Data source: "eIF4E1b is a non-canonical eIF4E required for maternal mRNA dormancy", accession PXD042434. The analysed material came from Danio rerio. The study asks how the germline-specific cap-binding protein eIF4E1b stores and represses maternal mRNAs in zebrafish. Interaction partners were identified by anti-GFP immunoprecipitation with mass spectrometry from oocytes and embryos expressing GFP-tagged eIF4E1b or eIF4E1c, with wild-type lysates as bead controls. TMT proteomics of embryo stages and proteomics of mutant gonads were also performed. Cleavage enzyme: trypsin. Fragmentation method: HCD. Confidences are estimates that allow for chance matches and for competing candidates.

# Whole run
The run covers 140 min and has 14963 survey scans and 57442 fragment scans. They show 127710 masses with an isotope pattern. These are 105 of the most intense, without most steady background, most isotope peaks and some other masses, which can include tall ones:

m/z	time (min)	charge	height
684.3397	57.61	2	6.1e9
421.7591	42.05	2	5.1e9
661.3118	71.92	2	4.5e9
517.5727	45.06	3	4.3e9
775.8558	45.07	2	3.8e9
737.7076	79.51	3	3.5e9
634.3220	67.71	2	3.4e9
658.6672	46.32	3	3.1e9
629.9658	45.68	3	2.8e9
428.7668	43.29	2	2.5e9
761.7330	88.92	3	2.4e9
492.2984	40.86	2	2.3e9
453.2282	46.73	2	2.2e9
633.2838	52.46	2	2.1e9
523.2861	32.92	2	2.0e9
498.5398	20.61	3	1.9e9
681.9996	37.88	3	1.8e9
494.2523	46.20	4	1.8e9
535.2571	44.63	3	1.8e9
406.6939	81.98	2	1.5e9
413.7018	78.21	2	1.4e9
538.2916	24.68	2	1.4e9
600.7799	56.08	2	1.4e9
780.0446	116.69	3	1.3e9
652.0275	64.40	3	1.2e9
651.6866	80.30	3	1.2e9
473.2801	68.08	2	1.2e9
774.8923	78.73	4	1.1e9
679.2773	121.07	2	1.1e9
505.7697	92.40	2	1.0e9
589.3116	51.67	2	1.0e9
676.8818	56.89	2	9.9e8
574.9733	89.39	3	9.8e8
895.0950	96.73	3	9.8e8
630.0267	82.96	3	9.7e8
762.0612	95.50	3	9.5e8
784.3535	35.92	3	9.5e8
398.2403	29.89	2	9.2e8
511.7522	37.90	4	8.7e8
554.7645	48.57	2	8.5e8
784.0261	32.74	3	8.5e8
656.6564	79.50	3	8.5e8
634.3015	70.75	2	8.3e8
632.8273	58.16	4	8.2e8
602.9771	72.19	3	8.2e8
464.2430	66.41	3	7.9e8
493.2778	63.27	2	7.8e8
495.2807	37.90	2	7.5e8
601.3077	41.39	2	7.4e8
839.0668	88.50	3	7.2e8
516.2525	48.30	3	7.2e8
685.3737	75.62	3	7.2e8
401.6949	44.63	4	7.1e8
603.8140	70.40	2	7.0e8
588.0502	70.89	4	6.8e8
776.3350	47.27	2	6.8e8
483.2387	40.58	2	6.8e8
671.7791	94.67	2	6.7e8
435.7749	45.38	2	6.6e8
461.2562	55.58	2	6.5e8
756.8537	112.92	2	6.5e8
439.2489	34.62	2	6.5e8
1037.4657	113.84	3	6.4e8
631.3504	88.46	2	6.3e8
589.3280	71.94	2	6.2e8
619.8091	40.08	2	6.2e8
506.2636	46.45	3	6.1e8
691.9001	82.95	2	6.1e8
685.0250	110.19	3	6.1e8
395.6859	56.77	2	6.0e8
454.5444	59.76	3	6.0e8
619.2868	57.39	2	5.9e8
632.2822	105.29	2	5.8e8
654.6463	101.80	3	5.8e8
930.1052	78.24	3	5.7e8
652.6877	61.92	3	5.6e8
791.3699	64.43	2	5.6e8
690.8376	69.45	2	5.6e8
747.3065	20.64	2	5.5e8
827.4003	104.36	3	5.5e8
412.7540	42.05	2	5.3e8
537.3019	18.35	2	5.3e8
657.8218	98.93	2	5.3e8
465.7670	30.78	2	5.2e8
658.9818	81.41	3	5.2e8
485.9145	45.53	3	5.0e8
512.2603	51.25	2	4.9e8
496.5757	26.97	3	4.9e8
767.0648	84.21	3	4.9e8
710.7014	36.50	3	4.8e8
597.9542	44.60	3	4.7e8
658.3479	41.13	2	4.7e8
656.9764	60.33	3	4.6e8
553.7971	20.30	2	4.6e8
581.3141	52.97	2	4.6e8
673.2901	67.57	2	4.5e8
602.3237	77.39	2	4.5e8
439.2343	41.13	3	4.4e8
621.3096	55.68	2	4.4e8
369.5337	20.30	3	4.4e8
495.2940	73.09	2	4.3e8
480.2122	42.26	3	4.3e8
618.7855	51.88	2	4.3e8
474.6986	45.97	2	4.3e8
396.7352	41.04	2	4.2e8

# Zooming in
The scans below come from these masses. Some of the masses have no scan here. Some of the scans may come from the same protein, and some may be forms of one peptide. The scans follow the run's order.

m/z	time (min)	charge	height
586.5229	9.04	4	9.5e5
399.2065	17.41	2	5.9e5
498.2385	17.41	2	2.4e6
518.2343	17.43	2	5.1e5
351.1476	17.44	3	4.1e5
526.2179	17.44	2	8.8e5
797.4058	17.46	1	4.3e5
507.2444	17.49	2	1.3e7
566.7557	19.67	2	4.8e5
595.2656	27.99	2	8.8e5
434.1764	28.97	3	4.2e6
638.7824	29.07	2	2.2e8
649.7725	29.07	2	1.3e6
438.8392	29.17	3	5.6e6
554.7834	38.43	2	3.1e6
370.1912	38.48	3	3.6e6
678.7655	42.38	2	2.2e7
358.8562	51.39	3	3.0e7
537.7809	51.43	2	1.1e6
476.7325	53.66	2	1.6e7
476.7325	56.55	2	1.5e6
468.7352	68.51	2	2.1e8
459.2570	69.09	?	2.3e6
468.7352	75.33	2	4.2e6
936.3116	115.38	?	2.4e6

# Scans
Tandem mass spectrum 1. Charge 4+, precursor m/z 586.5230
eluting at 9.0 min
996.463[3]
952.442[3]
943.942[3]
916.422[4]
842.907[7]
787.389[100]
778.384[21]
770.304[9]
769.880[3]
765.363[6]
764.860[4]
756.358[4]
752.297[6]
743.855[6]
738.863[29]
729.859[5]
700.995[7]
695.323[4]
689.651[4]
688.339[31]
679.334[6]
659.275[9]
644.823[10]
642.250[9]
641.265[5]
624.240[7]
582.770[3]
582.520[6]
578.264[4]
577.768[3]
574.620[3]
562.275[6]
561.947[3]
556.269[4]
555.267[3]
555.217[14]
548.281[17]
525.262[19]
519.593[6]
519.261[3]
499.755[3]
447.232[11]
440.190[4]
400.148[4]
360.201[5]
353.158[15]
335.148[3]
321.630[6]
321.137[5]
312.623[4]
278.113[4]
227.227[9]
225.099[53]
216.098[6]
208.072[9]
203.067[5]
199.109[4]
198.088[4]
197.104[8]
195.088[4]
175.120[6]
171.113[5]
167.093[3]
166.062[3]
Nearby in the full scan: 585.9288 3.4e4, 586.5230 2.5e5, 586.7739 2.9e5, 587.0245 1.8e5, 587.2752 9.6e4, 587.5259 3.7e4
Possible peptides: unidentified

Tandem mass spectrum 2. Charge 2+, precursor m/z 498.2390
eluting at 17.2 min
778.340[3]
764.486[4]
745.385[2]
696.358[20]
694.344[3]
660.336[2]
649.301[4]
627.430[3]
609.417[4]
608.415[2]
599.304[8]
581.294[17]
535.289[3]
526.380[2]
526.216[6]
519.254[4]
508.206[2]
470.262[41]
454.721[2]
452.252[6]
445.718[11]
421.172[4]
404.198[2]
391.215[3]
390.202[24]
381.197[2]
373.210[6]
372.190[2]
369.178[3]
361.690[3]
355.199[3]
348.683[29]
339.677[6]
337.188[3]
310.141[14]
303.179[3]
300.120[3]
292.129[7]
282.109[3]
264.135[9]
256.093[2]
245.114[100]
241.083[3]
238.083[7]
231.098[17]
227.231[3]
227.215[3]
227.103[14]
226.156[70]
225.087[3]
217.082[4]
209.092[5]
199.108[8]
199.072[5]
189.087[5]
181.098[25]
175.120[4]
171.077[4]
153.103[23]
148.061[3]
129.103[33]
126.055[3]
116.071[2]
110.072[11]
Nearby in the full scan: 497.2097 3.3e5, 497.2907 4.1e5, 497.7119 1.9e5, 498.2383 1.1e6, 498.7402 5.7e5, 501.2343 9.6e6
Possible peptides:
1. SET(-h2o)PEPKPE	0.90
Source protein: Myosin-9 isoform X1 (myh9b, A0AC58J082)
Labelled peaks:
245.114	y2
226.156	internal PK
470.262	y4
348.683	y6^2
181.098	internal T(-h2o)P
390.202	y7^2
153.103	internal T(-h2o)P-28
696.358	y6
581.294	y5-18
310.141	internal ET(-h2o)P
227.103	y2-18
445.718	y8-18^2
599.304	y5
292.129	internal ET(-h2o)P-18
526.216	b5
339.677	y6-18^2
373.210	y3
452.252	y4-18
189.087	a2
199.072	b2-18
217.082	b2
355.199	y3-18
148.061	y1
282.109	b3-18
300.120	b3
508.206	b5-18
381.197	y7-18^2
454.721	y8^2

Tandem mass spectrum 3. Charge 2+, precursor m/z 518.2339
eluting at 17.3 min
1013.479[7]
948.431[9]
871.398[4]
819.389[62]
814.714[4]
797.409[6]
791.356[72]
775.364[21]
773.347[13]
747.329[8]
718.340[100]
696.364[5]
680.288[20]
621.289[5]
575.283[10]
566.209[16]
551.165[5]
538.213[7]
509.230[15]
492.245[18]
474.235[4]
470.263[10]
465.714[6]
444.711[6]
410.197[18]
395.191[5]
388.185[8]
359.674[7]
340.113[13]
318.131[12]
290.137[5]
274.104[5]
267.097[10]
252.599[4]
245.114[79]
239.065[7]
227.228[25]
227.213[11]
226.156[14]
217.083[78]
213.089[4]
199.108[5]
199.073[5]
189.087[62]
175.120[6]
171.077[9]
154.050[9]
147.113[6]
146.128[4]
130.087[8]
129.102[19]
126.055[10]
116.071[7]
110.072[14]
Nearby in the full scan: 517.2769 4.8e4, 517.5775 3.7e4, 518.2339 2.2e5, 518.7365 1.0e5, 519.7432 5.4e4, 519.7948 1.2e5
Against scan 2, this peptide measures about 39.99 Da heavier. Shared peaks include that scan's b2, y2 and y4. Shifted by that mass, divided by the ion's charge: scan 2's b5 to 566.209, y7^2 to 410.197.
Possible peptides:
1. SETPEPKPE plus a sodium ion in place of a proton (+21.982 Da), site not determined	0.90
Source protein: Myosin-9 isoform X1 (myh9b, A0AC58J082)
Labelled peaks:
718.340	y6
245.114	y2
217.083	b2
791.356	b7
819.389	y7
189.087	a2
410.197	y7^2
566.209	b5
509.230	precursor-18^2
226.156	internal PK
773.347	b7-18
318.131	b3
470.263	y4
948.431	y8
359.674	y6^2
538.213	a5
444.711	b8^2
465.714	y8-18^2
290.137	a3
199.073	b2-18
621.289	y5
199.108	internal TP
474.235	internal PE(na)PK

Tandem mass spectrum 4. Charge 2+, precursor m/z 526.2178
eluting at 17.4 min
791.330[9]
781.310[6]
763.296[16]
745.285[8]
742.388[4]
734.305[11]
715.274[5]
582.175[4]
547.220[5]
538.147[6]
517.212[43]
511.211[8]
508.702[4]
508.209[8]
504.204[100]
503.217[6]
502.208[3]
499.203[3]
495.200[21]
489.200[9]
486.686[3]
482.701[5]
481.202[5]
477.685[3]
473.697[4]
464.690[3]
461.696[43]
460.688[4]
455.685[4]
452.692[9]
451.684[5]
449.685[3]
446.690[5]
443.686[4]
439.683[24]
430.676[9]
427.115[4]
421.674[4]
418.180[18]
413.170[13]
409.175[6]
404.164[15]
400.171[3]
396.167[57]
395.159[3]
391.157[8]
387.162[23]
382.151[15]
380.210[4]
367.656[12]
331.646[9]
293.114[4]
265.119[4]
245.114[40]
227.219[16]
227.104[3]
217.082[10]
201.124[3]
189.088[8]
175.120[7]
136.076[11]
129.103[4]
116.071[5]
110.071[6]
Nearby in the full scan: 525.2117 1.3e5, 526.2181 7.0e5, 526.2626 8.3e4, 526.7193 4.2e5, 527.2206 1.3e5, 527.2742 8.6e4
Against scan 3, the neutral mass is about 15.97 Da heavier. Shared peaks include scan 3's b2 and y2. Moved by the same mass, divided by the ion's charge: scan 3's b5 to 582.175, b8^2 to 452.692, y6 to 734.305, y6^2 to 367.656, y7^2 to 418.180.
Possible peptides:
1. SETPEPKPE and a calcium ion in place of two protons (+37.947 Da), position not fixed by the fragments	0.90
Source protein: Myosin-9 isoform X1 (myh9b, A0AC58J082)
Labelled peaks:
517.212	precursor-18^2
245.114	y2
418.180	y7^2
404.164	b7^2
367.656	y6^2
734.305	y6
217.082	b2
452.692	b8^2
189.088	a2
409.175	y7-18^2
482.701	y8^2
443.686	b8-18^2
473.697	y8-18^2
582.175	b5
395.159	b7-18^2
227.104	y2-18

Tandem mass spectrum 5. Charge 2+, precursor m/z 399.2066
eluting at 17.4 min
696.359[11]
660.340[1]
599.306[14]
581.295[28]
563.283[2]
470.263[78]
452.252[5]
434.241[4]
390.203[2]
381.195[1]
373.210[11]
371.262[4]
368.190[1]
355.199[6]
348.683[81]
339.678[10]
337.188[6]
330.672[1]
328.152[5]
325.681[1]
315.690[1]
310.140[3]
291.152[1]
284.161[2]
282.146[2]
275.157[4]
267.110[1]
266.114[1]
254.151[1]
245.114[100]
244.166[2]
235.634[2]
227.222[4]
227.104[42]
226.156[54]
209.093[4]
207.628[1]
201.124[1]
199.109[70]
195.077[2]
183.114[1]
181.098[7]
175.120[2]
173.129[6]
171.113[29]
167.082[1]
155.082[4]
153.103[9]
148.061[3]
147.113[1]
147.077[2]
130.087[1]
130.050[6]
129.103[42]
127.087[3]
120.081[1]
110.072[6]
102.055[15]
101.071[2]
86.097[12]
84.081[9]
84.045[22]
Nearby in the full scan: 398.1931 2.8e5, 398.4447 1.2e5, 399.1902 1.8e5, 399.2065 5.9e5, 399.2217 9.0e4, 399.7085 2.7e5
Relative to scan 2, the neutral mass is about 198.06 Da lighter. The two peak together, so the shorter may have broken off the longer in the ion source. Recurring here: that scan's y1, y2, y3, y4, y5, y6 and y6^2. Moved by the same mass: that scan's b5 to 328.152 (b3 here).
Possible peptides:
1. TPEPKPE	0.99
Source protein: Myosin-9 isoform X1 (myh9b, A0AC58J082)
Labelled peaks:
245.114	y2
348.683	y6^2
470.263	y4
199.109	b2
226.156	internal PK
227.104	y2-18
171.113	a2
581.295	y5-18
84.045	E-18 immonium
102.055	E immonium
599.306	y5
373.210	y3
696.359	y6
339.678	y6-18^2
84.081	K-17 immonium
181.098	b2-18
355.199	y3-18
130.050	y1-18
452.252	y4-18
328.152	b3
310.140	b3-18
148.061	y1
390.203	precursor-18^2
235.634	y4^2
325.681	b6^2
291.152	y5-18^2

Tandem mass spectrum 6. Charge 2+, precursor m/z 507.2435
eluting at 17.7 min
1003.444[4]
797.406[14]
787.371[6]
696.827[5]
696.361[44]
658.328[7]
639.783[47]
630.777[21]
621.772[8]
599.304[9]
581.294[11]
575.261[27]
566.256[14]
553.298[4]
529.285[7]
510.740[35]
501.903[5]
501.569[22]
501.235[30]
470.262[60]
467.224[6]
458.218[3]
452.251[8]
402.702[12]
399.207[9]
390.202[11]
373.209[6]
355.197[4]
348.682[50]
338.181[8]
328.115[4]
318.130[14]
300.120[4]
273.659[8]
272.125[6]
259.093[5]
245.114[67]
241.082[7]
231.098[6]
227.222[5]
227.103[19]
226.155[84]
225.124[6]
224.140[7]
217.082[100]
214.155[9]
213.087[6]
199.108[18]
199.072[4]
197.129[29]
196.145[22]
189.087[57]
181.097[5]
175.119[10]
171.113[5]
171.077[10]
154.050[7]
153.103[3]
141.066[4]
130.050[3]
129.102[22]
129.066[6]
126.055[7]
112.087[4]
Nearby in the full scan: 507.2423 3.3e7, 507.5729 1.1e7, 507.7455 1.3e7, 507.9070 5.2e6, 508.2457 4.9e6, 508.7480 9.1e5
Compared with scan 2, this peptide measures about 18.01 Da heavier. Recurring here: that scan's b2, y2, y3, y4, y5, y6 and y6^2. Moved by the same mass, divided by the ion's charge: that scan's b3 to 318.130, y7^2 to 399.207.
Possible peptides:
1. SETPEPKPE	0.99
Source protein: Myosin-9 isoform X1 (myh9b, A0AC58J082)
Labelled peaks:
217.082	b2
226.155	internal PK
245.114	y2
470.262	y4
189.087	a2
348.682	y6^2
696.361	y6
227.103	y2-18
199.108	internal TP
797.406	y7
318.130	b3
390.202	y7-18^2
581.294	y5-18
399.207	y7^2
599.304	y5
452.251	y4-18
213.087	internal ET-18
231.098	internal ET
373.209	y3
171.113	internal TP-28
181.097	internal TP-18
199.072	b2-18
300.120	b3-18
355.197	y3-18
130.050	y1-18

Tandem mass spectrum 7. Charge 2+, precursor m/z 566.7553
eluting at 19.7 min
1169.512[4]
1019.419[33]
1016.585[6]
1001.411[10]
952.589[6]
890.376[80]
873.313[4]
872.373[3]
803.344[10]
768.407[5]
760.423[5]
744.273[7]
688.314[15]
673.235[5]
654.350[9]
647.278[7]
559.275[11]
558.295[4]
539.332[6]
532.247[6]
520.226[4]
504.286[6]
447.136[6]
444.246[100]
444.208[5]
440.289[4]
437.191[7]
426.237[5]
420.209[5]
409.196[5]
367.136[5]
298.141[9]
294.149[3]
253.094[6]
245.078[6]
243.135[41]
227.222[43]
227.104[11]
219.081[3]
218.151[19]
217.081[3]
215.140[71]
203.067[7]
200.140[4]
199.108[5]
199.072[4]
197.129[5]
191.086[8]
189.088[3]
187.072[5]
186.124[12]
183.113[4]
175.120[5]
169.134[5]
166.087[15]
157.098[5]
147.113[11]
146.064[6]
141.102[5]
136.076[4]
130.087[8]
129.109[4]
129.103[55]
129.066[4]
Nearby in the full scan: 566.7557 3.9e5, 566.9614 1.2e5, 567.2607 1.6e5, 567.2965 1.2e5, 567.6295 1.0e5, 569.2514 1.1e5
Possible peptides:
1. IESDEDPEAK	0.99
Source protein: Myosin-9 isoform X1 (myh9b, A0AC58J082)
Labelled peaks:
444.246	y4
890.376	y8
215.140	a2
129.103	y1-18
243.135	b2
1019.419	y9
218.151	y2
688.314	y6
559.275	y5
147.113	y1
227.104	internal PE
803.344	y7
1001.411	y9-18
298.141	internal PEA
130.087	y1-17
203.067	internal SD
447.136	internal SDED
245.078	internal DE
199.108	internal PE-28
426.237	y4-18
200.140	y2-18
199.072	internal ES-18
189.088	internal ES-28
872.373	y8-18
217.081	internal ES

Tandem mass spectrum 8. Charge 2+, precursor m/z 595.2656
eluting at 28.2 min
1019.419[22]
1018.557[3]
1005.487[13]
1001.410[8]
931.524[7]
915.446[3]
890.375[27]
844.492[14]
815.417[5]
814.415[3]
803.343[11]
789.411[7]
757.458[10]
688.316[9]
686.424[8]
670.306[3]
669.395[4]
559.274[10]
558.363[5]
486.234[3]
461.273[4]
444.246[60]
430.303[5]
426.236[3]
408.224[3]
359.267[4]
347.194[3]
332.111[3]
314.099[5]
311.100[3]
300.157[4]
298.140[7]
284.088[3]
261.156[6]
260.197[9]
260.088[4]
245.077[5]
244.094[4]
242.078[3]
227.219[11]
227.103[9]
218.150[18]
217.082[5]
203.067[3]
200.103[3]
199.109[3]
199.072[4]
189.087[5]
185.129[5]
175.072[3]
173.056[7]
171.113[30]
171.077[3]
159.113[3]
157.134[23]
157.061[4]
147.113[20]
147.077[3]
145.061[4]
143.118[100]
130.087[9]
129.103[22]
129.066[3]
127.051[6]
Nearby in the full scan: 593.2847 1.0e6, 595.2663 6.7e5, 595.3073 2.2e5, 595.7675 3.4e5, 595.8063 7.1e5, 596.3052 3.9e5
Compared with scan 7, the neutral mass is about 57.02 Da heavier. Shared peaks include that scan's y1, y2, y4, y5, y6, y7, y8 and y9. Shifted by that mass: that scan's b2 to 300.157 (b3 here).
Possible peptides:
1. GIESDEDPEAK	0.99
Source protein: Myosin-9 isoform X1 (myh9b, A0AC58J082)
Labelled peaks:
143.118	a2
444.246	y4
171.113	b2
890.375	y8
1019.419	y9
129.103	y1-18
147.113	y1
218.150	y2
803.343	y7
559.274	y5
688.316	y6
227.103	internal PE
130.087	y1-17
1001.410	y9-18
298.140	internal PEA
217.082	internal ES
189.087	internal ES-28
245.077	internal DE
314.099	internal ESD-18
300.157	b3
199.072	internal ES-18
670.306	y6-18
175.072	internal SD-28
199.109	internal PE-28
347.194	y3
426.236	y4-18
203.067	internal SD
332.111	internal ESD

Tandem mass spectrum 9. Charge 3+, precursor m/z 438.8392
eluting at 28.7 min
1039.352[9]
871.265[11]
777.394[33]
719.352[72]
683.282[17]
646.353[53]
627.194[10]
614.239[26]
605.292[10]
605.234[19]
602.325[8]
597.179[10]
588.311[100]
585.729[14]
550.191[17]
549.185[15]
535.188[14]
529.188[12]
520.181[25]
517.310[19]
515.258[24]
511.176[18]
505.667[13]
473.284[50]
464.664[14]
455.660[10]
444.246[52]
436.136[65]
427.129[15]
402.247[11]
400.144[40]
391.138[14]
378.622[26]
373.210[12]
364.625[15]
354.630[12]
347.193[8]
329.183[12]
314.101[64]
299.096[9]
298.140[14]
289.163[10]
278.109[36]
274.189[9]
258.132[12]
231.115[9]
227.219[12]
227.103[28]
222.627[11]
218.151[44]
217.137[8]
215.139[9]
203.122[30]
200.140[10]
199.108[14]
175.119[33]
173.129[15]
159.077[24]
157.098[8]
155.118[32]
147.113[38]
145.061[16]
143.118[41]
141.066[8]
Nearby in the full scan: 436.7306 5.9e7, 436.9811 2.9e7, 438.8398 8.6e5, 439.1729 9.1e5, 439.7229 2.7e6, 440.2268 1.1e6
Compared with scan 8, the neutral mass is about 124.98 Da heavier. Shared peaks include scan 8's y1, y2, y3 and y4.
Possible peptides:
1. SGIESDEDPEAK plus a calcium ion in place of two protons (+37.947 Da), site not determined	0.90
Source protein: Myosin-9 isoform X1 (myh9b, A0AC58J082)
Labelled peaks:
444.246	y4
218.151	y2
147.113	y1
614.239	y11^2
520.181	y9-18^2
605.234	y11-18^2
145.061	b2
298.140	internal PEA
585.729	y10^2
464.664	y8^2
329.183	y3-18
529.188	y9^2
222.627	y4^2
871.265	b8
200.140	y2-18
627.194	b6
455.660	y8-18^2
1039.352	y9-18
347.193	y3

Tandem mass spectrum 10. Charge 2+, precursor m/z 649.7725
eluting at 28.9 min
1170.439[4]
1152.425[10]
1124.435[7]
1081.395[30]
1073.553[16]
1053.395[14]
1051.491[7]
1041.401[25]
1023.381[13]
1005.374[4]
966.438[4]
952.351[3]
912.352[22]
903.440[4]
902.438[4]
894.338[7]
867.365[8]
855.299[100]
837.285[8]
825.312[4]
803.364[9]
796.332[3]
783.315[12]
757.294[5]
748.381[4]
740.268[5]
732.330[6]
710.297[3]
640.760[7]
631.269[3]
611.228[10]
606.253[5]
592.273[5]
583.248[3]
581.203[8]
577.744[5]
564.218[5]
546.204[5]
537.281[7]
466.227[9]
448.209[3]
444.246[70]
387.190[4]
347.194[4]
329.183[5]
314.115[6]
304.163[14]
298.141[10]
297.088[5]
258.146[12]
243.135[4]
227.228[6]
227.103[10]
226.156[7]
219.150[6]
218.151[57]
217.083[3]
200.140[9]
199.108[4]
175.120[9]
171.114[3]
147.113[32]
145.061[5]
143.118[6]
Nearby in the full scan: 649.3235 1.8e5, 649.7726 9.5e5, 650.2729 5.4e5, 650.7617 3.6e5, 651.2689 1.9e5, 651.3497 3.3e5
Compared with scan 9, the neutral mass is about 15.97 Da lighter. Shared peaks include scan 9's b2, y1, y2, y3 and y4. Moved by the same mass, divided by the ion's charge: that scan's b6 to 611.228, b8 to 855.299, y10^2 to 577.744, y11^2 to 606.253.
Possible peptides:
1. SGIESDEDPEAK with a sodium ion in place of a proton (+21.982 Da) (unlocalised)	0.90
Source protein: Myosin-9 isoform X1 (myh9b, A0AC58J082)
Labelled peaks:
855.299	b8
444.246	y4
218.151	y2
147.113	y1
1081.395	b10
1041.401	y9
912.352	y8
1053.395	a10
1023.381	y9-18
258.146	b3
611.228	b6
298.141	internal PEA
1152.425	b11
227.103	internal PE
200.140	y2-18
837.285	b8-18
1124.435	a11
894.338	y8-18
640.760	precursor-18^2
143.118	internal GI-28
145.061	b2
740.268	b7
577.744	y10^2
329.183	y3-18
606.253	y11^2
199.108	internal PE-28
243.135	internal IE
347.194	y3
387.190	b4
952.351	b9
217.083	internal ES
171.114	internal GI

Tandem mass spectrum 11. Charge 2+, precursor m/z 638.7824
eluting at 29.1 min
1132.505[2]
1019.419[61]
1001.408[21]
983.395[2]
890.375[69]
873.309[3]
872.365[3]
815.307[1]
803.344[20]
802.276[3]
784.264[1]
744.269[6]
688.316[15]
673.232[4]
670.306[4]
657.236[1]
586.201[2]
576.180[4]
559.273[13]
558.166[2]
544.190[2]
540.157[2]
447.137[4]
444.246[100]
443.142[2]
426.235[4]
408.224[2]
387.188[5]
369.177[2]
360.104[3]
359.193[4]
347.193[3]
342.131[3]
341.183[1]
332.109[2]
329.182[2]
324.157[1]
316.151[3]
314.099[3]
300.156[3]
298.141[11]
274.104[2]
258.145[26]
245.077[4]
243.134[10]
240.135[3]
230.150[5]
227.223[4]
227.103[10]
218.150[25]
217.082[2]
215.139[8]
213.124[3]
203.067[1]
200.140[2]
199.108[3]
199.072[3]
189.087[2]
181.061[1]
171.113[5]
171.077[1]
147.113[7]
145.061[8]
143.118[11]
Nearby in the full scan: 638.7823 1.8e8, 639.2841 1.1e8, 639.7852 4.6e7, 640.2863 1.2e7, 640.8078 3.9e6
Against scan 10, the neutral mass is about 21.98 Da lighter. The peaks in common include that scan's b2, b3, b4, y1, y2, y3 and y4. Moved by the same mass: scan 10's y8 to 890.375, y9 to 1019.419.
Possible peptides:
1. SGIESDEDPEAK	0.99
Source protein: Myosin-9 isoform X1 (myh9b, A0AC58J082)
Labelled peaks:
444.246	y4
890.375	y8
1019.419	y9
258.145	b3
218.150	y2
1001.408	y9-18
803.344	y7
688.316	y6
559.273	y5
298.141	internal PEA
143.118	internal GI-28
243.134	internal IE
227.103	internal PE
145.061	b2
215.139	internal IE-28
147.113	y1
230.150	a3
387.188	b4
171.113	internal GI
245.077	internal DE
359.193	a4
426.235	y4-18
670.306	y6-18
447.137	internal SDED
347.193	y3
240.135	b3-18
342.131	internal EDP
314.099	internal ESD-18
872.365	y8-18
199.072	internal ES-18
360.104	internal DED
199.108	internal PE-28
300.156	internal GIE
369.177	b4-18
329.182	y3-18
217.082	internal ES
200.140	y2-18
332.109	internal ESD
1132.505	y10
189.087	internal ES-28
203.067	internal SD
815.307	b8-18

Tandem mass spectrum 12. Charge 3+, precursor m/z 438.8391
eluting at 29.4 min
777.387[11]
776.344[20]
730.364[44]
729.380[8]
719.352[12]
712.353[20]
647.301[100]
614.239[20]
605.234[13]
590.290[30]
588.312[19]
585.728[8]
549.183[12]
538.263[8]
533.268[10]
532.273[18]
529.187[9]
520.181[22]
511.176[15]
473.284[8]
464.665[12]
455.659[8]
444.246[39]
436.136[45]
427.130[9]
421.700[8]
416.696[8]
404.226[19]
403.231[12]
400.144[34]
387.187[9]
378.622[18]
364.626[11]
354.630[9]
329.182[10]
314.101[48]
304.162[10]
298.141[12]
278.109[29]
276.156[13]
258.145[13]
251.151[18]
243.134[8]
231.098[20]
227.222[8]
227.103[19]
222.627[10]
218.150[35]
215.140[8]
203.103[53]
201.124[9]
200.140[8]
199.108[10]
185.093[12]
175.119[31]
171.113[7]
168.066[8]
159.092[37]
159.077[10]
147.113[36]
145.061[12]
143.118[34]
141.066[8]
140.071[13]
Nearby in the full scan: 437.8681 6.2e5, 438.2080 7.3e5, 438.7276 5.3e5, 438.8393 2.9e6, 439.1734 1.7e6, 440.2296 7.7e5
The same precursor as scan 9. Shared peaks include scan 9's y1, y2, y4, y4^2, y8^2, y9^2, y10^2 and y11^2.
Possible peptides:
1. SGIESDEDPEAK plus a calcium ion in place of two protons (+37.947 Da), site not determined	0.90
Source protein: Myosin-9 isoform X1 (myh9b, A0AC58J082)
Labelled peaks:
444.246	y4
147.113	y1
218.150	y2
520.181	y9-18^2
614.239	y11^2
605.234	y11-18^2
258.145	b3
298.141	internal PEA
464.665	y8^2
145.061	b2
329.182	y3-18
222.627	y4^2
529.187	y9^2
201.124	y2-17
387.187	b4
200.140	y2-18
585.728	y10^2
455.659	y8-18^2

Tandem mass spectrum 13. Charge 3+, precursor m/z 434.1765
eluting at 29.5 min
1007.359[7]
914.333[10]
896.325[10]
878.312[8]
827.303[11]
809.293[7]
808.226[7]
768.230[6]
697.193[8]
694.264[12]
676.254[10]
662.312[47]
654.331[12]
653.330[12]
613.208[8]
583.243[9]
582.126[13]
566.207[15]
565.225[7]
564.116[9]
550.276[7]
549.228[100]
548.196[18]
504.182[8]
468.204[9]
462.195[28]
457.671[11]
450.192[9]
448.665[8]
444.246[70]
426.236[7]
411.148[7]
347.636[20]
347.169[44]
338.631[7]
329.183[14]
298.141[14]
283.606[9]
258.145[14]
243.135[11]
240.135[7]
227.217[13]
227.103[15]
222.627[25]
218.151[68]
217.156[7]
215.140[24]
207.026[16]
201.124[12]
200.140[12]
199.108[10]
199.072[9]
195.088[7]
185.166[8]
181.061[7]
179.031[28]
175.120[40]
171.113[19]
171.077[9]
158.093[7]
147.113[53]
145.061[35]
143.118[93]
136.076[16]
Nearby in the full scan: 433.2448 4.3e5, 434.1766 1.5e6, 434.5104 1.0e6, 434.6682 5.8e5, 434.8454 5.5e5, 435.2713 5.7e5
Compared with scan 11, this peptide measures about 23.96 Da heavier. The peaks in common include that scan's b2, b3, y1, y2 and y4. Moved by the same mass: that scan's y7 to 827.303, y8 to 914.333.
Possible peptides:
1. SGIESDEDPEAK plus an aluminium ion in place of three protons (+23.958 Da), site not determined	0.90
Source protein: Myosin-9 isoform X1 (myh9b, A0AC58J082)
Labelled peaks:
444.246	y4
218.151	y2
147.113	y1
145.061	b2
222.627	y4^2
347.636	y6-18^2
329.183	y3-18
258.145	b3
298.141	internal PEA
200.140	y2-18
694.264	y6-18
201.124	y2-17
827.303	y7
457.671	y8^2
896.325	y8-18
914.333	y8
448.665	y8-18^2
240.135	b3-18
426.236	y4-18
809.293	y7-18

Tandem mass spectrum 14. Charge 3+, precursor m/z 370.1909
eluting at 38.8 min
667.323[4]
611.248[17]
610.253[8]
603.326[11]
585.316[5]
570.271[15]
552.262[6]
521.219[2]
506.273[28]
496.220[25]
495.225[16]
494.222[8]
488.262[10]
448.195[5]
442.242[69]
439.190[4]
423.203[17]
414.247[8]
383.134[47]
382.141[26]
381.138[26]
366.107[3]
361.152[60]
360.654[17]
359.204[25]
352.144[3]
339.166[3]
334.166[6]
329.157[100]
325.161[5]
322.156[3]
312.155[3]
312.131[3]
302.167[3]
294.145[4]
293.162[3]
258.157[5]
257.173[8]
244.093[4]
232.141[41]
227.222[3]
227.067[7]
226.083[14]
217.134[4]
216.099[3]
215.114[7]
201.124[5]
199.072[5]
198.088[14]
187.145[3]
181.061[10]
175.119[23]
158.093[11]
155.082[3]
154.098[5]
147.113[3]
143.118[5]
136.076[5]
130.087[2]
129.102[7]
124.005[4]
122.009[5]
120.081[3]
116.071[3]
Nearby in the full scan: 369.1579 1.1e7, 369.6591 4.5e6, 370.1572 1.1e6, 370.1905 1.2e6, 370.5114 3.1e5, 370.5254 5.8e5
Possible peptides:
1. RGDLPFTM(ox)R	0.99
Source protein: Myosin-9 isoform X1 (myh9b, A0AC58J082)
Labelled peaks:
329.157	b3
442.242	b4
506.273	y4-64
359.204	y3-64
175.119	y1
423.203	y3
570.271	y4
158.093	y1-17
603.326	y5-64
414.247	a4
334.166	y5^2
552.262	y4-18
325.161	y5-18^2
258.157	y2-64
667.323	y5
322.156	y2
302.167	y5-64^2
312.131	b3-17
120.081	F immonium

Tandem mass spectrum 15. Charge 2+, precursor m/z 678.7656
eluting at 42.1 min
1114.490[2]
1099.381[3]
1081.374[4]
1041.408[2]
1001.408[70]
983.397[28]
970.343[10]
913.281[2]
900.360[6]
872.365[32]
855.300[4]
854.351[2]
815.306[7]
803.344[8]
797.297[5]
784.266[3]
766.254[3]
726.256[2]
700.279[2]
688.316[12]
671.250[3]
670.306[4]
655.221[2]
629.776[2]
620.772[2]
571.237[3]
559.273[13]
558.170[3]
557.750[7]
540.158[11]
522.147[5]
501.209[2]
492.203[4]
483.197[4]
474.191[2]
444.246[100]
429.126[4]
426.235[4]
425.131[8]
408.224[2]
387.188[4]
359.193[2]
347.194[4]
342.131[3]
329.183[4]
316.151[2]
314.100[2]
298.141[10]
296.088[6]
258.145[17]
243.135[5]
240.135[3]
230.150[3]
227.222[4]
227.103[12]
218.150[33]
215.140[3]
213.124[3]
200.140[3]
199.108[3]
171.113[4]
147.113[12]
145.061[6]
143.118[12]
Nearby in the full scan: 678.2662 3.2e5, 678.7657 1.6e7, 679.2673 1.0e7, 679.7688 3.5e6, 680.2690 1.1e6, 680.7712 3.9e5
Relative to scan 11, this peptide measures about 79.97 Da heavier. Shared peaks include that scan's b4, y1, y2, y3, y4, y5, y6 and y7. Moved by the same mass: that scan's y8 to 970.343, y9 to 1099.381.
Possible peptides:
1. SGIES(ph)DEDPEAK	0.99
Source protein: Myosin-9 isoform X1 (myh9b, A0AC58J082)
Labelled peaks:
444.246	y4
1001.408	y9-98
218.150	y2
872.365	y8-98
258.145	b3
559.273	y5
143.118	internal GI-28
147.113	y1
688.316	y6
227.103	internal PE
970.343	y8
298.141	internal PEA
803.344	y7
815.306	b8-98
557.750	y10-98^2
145.061	b2
243.135	internal IE
670.306	y6-18
387.188	b4
426.235	y4-18
1081.374	y9-18
329.183	y3-18
347.194	y3
171.113	internal GI
200.140	y2-18
215.140	internal IE-28
199.108	internal PE-28
230.150	a3
571.237	b6-98
1099.381	y9
240.135	b3-18
342.131	internal EDP
501.209	y9-98^2
359.193	a4
700.279	b7-98
1114.490	y10-98
913.281	b8
629.776	precursor-98^2
1041.408	b10-98

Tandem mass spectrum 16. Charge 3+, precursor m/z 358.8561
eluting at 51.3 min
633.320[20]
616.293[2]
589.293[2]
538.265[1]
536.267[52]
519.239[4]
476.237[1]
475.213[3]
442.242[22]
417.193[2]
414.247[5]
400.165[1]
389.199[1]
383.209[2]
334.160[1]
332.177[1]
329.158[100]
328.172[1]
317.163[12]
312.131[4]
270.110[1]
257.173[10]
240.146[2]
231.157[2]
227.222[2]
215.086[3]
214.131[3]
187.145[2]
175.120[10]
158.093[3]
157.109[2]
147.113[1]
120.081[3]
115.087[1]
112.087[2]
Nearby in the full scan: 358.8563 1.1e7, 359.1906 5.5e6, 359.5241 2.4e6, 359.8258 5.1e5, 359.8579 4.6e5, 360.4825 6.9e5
Relative to scan 14, this peptide measures about 34.00 Da lighter. Shared peaks include that scan's b3, b4 and y1. Shifted by that mass, divided by the ion's charge: that scan's y3 to 389.199, y4 to 536.267, y5 to 633.320, y5^2 to 317.163.
Possible peptides:
1. RGDLPFT(-h2o)MR	0.85
Source protein: Myosin-9 isoform X1 (myh9b, A0AC58J082)
Labelled peaks:
329.158	b3
536.267	y4
442.242	b4
633.320	y5
317.163	y5^2
175.120	y1
414.247	a4
519.239	y4-17
312.131	b3-17
158.093	y1-17
215.086	internal T(-h2o)M
120.081	F immonium
214.131	b2
616.293	y5-17
112.087	R-17 immonium
157.109	y1-18
389.199	y3

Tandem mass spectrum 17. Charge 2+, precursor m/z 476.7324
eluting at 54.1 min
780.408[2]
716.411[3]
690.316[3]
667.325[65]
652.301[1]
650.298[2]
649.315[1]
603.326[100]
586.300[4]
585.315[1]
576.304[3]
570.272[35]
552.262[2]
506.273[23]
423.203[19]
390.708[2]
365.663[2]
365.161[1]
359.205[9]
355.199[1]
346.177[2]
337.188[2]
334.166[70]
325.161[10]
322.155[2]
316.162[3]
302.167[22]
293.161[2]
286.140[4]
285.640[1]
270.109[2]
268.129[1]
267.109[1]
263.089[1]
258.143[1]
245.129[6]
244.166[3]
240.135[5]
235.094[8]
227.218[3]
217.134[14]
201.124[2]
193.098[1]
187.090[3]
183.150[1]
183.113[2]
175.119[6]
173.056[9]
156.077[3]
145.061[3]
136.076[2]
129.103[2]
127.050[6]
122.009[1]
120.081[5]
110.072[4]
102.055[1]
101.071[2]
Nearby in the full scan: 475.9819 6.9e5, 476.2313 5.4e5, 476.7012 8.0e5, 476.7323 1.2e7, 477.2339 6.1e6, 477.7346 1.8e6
Compared with scan 14, this peptide measures about 156.10 Da lighter. Recurring here: that scan's y1, y2, y3, y4, y5 and y5^2. Moved by the same mass: that scan's b3 to 173.056 (b2 here), b4 to 286.140 (b3 here).
Possible peptides:
1. GDLPFTM(ox)R	0.99
Source protein: Myosin-9 isoform X1 (myh9b, A0AC58J082)
Labelled peaks:
603.326	y5-64
334.166	y5^2
667.325	y5
570.272	y4
506.273	y4-64
302.167	y5-64^2
423.203	y3
217.134	internal PF-28
325.161	y5-18^2
359.205	y3-64
173.056	b2
175.119	y1
245.129	internal PF
120.081	F immonium
286.140	b3
145.061	a2
716.411	y6-64
390.708	y6^2
650.298	y5-17
552.262	y4-18
780.408	y6
346.177	internal PFT
322.155	y2
258.143	a3
649.315	y5-18
285.640	y4^2
268.129	b3-18

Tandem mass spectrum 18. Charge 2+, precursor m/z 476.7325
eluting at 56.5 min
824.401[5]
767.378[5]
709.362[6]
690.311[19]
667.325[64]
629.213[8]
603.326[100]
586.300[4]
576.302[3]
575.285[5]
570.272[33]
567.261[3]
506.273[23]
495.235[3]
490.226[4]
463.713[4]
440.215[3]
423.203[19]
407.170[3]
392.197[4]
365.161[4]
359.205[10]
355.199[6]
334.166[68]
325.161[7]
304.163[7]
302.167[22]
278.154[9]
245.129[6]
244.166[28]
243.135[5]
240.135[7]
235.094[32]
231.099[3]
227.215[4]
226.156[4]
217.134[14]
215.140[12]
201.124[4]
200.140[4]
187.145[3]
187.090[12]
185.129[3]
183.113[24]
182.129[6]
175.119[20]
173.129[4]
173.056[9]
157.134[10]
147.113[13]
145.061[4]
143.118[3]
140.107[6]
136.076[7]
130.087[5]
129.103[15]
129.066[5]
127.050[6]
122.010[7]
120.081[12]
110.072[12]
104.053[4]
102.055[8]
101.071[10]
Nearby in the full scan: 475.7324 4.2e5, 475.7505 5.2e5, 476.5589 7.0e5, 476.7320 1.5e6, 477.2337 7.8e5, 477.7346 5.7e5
Same precursor as scan 17, but 2 min later. The peaks in common include that scan's b2, y1, y3, y4, y5 and y5^2.
Possible peptides:
1. GDLPFTM(ox)R	0.99
Source protein: Myosin-9 isoform X1 (myh9b, A0AC58J082)
Labelled peaks:
603.326	y5-64
334.166	y5^2
667.325	y5
570.272	y4
506.273	y4-64
302.167	y5-64^2
175.119	y1
423.203	y3
120.081	F immonium
359.205	y3-64
173.056	b2
325.161	y5-18^2
104.053	M immonium
145.061	a2

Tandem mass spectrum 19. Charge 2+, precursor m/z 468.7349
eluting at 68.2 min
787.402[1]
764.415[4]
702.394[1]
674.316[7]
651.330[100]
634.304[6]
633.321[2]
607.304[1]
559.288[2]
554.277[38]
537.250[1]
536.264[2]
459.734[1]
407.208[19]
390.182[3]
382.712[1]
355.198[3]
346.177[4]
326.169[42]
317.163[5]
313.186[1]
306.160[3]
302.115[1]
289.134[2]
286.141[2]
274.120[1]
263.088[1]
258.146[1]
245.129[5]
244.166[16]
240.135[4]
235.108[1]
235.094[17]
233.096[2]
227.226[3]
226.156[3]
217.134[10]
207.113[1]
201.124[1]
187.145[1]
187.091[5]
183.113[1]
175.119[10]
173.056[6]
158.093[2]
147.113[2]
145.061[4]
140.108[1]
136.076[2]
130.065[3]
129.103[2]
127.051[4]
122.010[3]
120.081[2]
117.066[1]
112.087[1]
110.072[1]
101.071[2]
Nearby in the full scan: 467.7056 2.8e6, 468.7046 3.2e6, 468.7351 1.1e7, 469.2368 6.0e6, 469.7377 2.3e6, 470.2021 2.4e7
Compared with scan 17, the neutral mass is about 16.00 Da lighter. Recurring here: that scan's b2, b3 and y1. Moved by the same mass, divided by the ion's charge: scan 17's y2 to 306.160, y3 to 407.208, y4 to 554.277, y5 to 651.330, y5^2 to 326.169.
Possible peptides:
1. GDLPFTMR	0.99
Source protein: Myosin-9 isoform X1 (myh9b, A0AC58J082)
Labelled peaks:
651.330	y5
326.169	y5^2
554.277	y4
407.208	y3
217.134	internal PF-28
175.119	y1
173.056	b2
634.304	y5-17
245.129	internal PF
317.163	y5-18^2
764.415	y6
346.177	internal PFT
145.061	a2
306.160	y2
390.182	y3-17
286.141	b3
536.264	y4-18
158.093	y1-17
633.321	y5-18
289.134	y2-17
120.081	F immonium
233.096	internal TM
382.712	y6^2
537.250	y4-17
459.734	precursor-18^2
112.087	R-17 immonium
258.146	a3

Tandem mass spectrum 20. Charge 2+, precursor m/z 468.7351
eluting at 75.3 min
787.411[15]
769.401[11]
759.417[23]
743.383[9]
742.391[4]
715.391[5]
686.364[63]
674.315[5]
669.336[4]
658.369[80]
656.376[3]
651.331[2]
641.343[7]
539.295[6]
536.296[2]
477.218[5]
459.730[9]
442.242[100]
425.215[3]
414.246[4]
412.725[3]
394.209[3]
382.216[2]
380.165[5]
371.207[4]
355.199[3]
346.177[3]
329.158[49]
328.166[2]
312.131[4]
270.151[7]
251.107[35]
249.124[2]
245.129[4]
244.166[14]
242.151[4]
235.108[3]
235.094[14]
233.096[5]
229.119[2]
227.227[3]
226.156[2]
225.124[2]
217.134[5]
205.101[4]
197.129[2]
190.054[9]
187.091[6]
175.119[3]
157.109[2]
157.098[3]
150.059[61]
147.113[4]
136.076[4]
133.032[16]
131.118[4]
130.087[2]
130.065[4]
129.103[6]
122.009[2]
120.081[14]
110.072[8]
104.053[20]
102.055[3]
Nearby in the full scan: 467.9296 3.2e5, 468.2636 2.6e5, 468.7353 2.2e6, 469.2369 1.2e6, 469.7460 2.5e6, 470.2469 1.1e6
Compared with scan 16, this peptide measures about 138.09 Da lighter. Recurring here: that scan's b3 and b4. Shifted by that mass: that scan's y3 to 251.107 (y2 here).
Possible peptides:
1. RGDLPFTM	0.98
Source protein: Myosin-9 isoform X1 (myh9b, A0AC58J082)
Labelled peaks:
442.242	b4
658.369	a6
686.364	b6
150.059	y1
329.158	b3
251.107	y2
759.417	a7
104.053	M immonium
787.411	b7
120.081	F immonium
769.401	b7-18
459.730	precursor-18^2
270.151	b5^2
539.295	b5
477.218	y4-18
233.096	y2-18
380.165	y3-18
217.134	internal PF-28
312.131	b3-17
414.246	a4
245.129	internal PF
669.336	b6-17
394.209	b7^2
425.215	b4-17
346.177	internal PFT
249.124	internal FT
229.119	internal DL
328.166	internal PFT-18

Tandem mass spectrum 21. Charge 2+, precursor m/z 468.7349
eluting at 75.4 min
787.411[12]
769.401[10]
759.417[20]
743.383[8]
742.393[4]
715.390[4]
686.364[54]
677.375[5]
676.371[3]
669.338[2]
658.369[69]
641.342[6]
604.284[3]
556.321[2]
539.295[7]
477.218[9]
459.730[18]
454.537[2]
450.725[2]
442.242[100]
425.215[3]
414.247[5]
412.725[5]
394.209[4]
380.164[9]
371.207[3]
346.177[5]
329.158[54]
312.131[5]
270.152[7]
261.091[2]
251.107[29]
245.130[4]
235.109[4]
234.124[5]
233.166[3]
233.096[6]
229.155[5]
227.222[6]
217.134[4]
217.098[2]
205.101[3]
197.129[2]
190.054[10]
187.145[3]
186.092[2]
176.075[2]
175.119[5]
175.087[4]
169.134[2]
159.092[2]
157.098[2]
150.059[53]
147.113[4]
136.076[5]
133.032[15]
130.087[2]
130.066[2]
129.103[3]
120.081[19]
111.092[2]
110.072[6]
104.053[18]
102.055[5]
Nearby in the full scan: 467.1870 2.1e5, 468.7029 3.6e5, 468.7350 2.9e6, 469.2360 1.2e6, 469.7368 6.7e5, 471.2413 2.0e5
The same precursor as scan 20 and at about the same time. Shared peaks include scan 20's b4, b5, b5^2, b6, b7, b7^2, y1 and y2.
Possible peptides:
1. RGDLPFTM	0.98
Source protein: Myosin-9 isoform X1 (myh9b, A0AC58J082)
Labelled peaks:
442.242	b4
658.369	a6
686.364	b6
329.158	b3
150.059	y1
251.107	y2
759.417	a7
120.081	F immonium
104.053	M immonium
459.730	precursor-18^2
787.411	b7
769.401	b7-18
380.164	y3-18
477.218	y4-18
270.152	b5^2
539.295	b5
233.096	y2-18
414.247	a4
346.177	internal PFT
312.131	b3-17
217.134	internal PF-28
245.130	internal PF
394.209	b7^2
425.215	b4-17
669.338	b6-17

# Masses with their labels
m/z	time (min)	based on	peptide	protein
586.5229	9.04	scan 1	unknown	-
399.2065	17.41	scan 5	TPEPKPE	myh9b
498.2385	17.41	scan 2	SET(-h2o)PEPKPE	myh9b
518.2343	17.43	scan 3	SETPEPKPE, carrying a sodium ion in place of a proton (+21.982 Da) at an undetermined site	myh9b
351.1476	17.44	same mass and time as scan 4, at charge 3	SETPEPKPE, carrying a calcium ion in place of two protons (+37.947 Da) at an undetermined site	myh9b
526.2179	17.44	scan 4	SETPEPKPE + a calcium ion in place of two protons (+37.947 Da) (site open)	myh9b
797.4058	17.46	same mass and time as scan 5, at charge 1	TPEPKPE	myh9b
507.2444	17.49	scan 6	SETPEPKPE	myh9b
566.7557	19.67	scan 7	IESDEDPEAK	myh9b
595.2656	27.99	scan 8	GIESDEDPEAK	myh9b
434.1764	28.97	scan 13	SGIESDEDPEAK and an aluminium ion in place of three protons (+23.958 Da), position not fixed by the fragments	myh9b
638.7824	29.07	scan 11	SGIESDEDPEAK	myh9b
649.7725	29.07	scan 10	SGIESDEDPEAK + a sodium ion in place of a proton (+21.982 Da) (site open)	myh9b
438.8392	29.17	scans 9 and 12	SGIESDEDPEAK, carrying a calcium ion in place of two protons (+37.947 Da) at an undetermined site	myh9b
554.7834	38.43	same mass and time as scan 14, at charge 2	RGDLPFTM(ox)R	myh9b
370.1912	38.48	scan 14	RGDLPFTM(ox)R	myh9b
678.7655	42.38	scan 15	SGIES(ph)DEDPEAK	myh9b
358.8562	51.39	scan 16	RGDLPFT(-h2o)MR	myh9b
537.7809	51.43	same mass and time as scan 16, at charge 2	RGDLPFT(-h2o)MR	myh9b
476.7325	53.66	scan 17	GDLPFTM(ox)R	myh9b
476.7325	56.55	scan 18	GDLPFTM(ox)R	myh9b
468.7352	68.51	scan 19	GDLPFTMR	myh9b
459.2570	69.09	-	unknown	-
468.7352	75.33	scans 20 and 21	RGDLPFTM	myh9b
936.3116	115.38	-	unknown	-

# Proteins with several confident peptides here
- Scans 2, 3, 4, 5, 6, 7, 8, 9, 10, 11, 12, 13, 14, 15, 16, 17, 18, 19, 20 and 21: 8 peptides of Myosin-9 isoform X1 (myh9b, A0AC58J082). These scans cover residues 1926-1934 and 1940-1960 of its 1960 residues.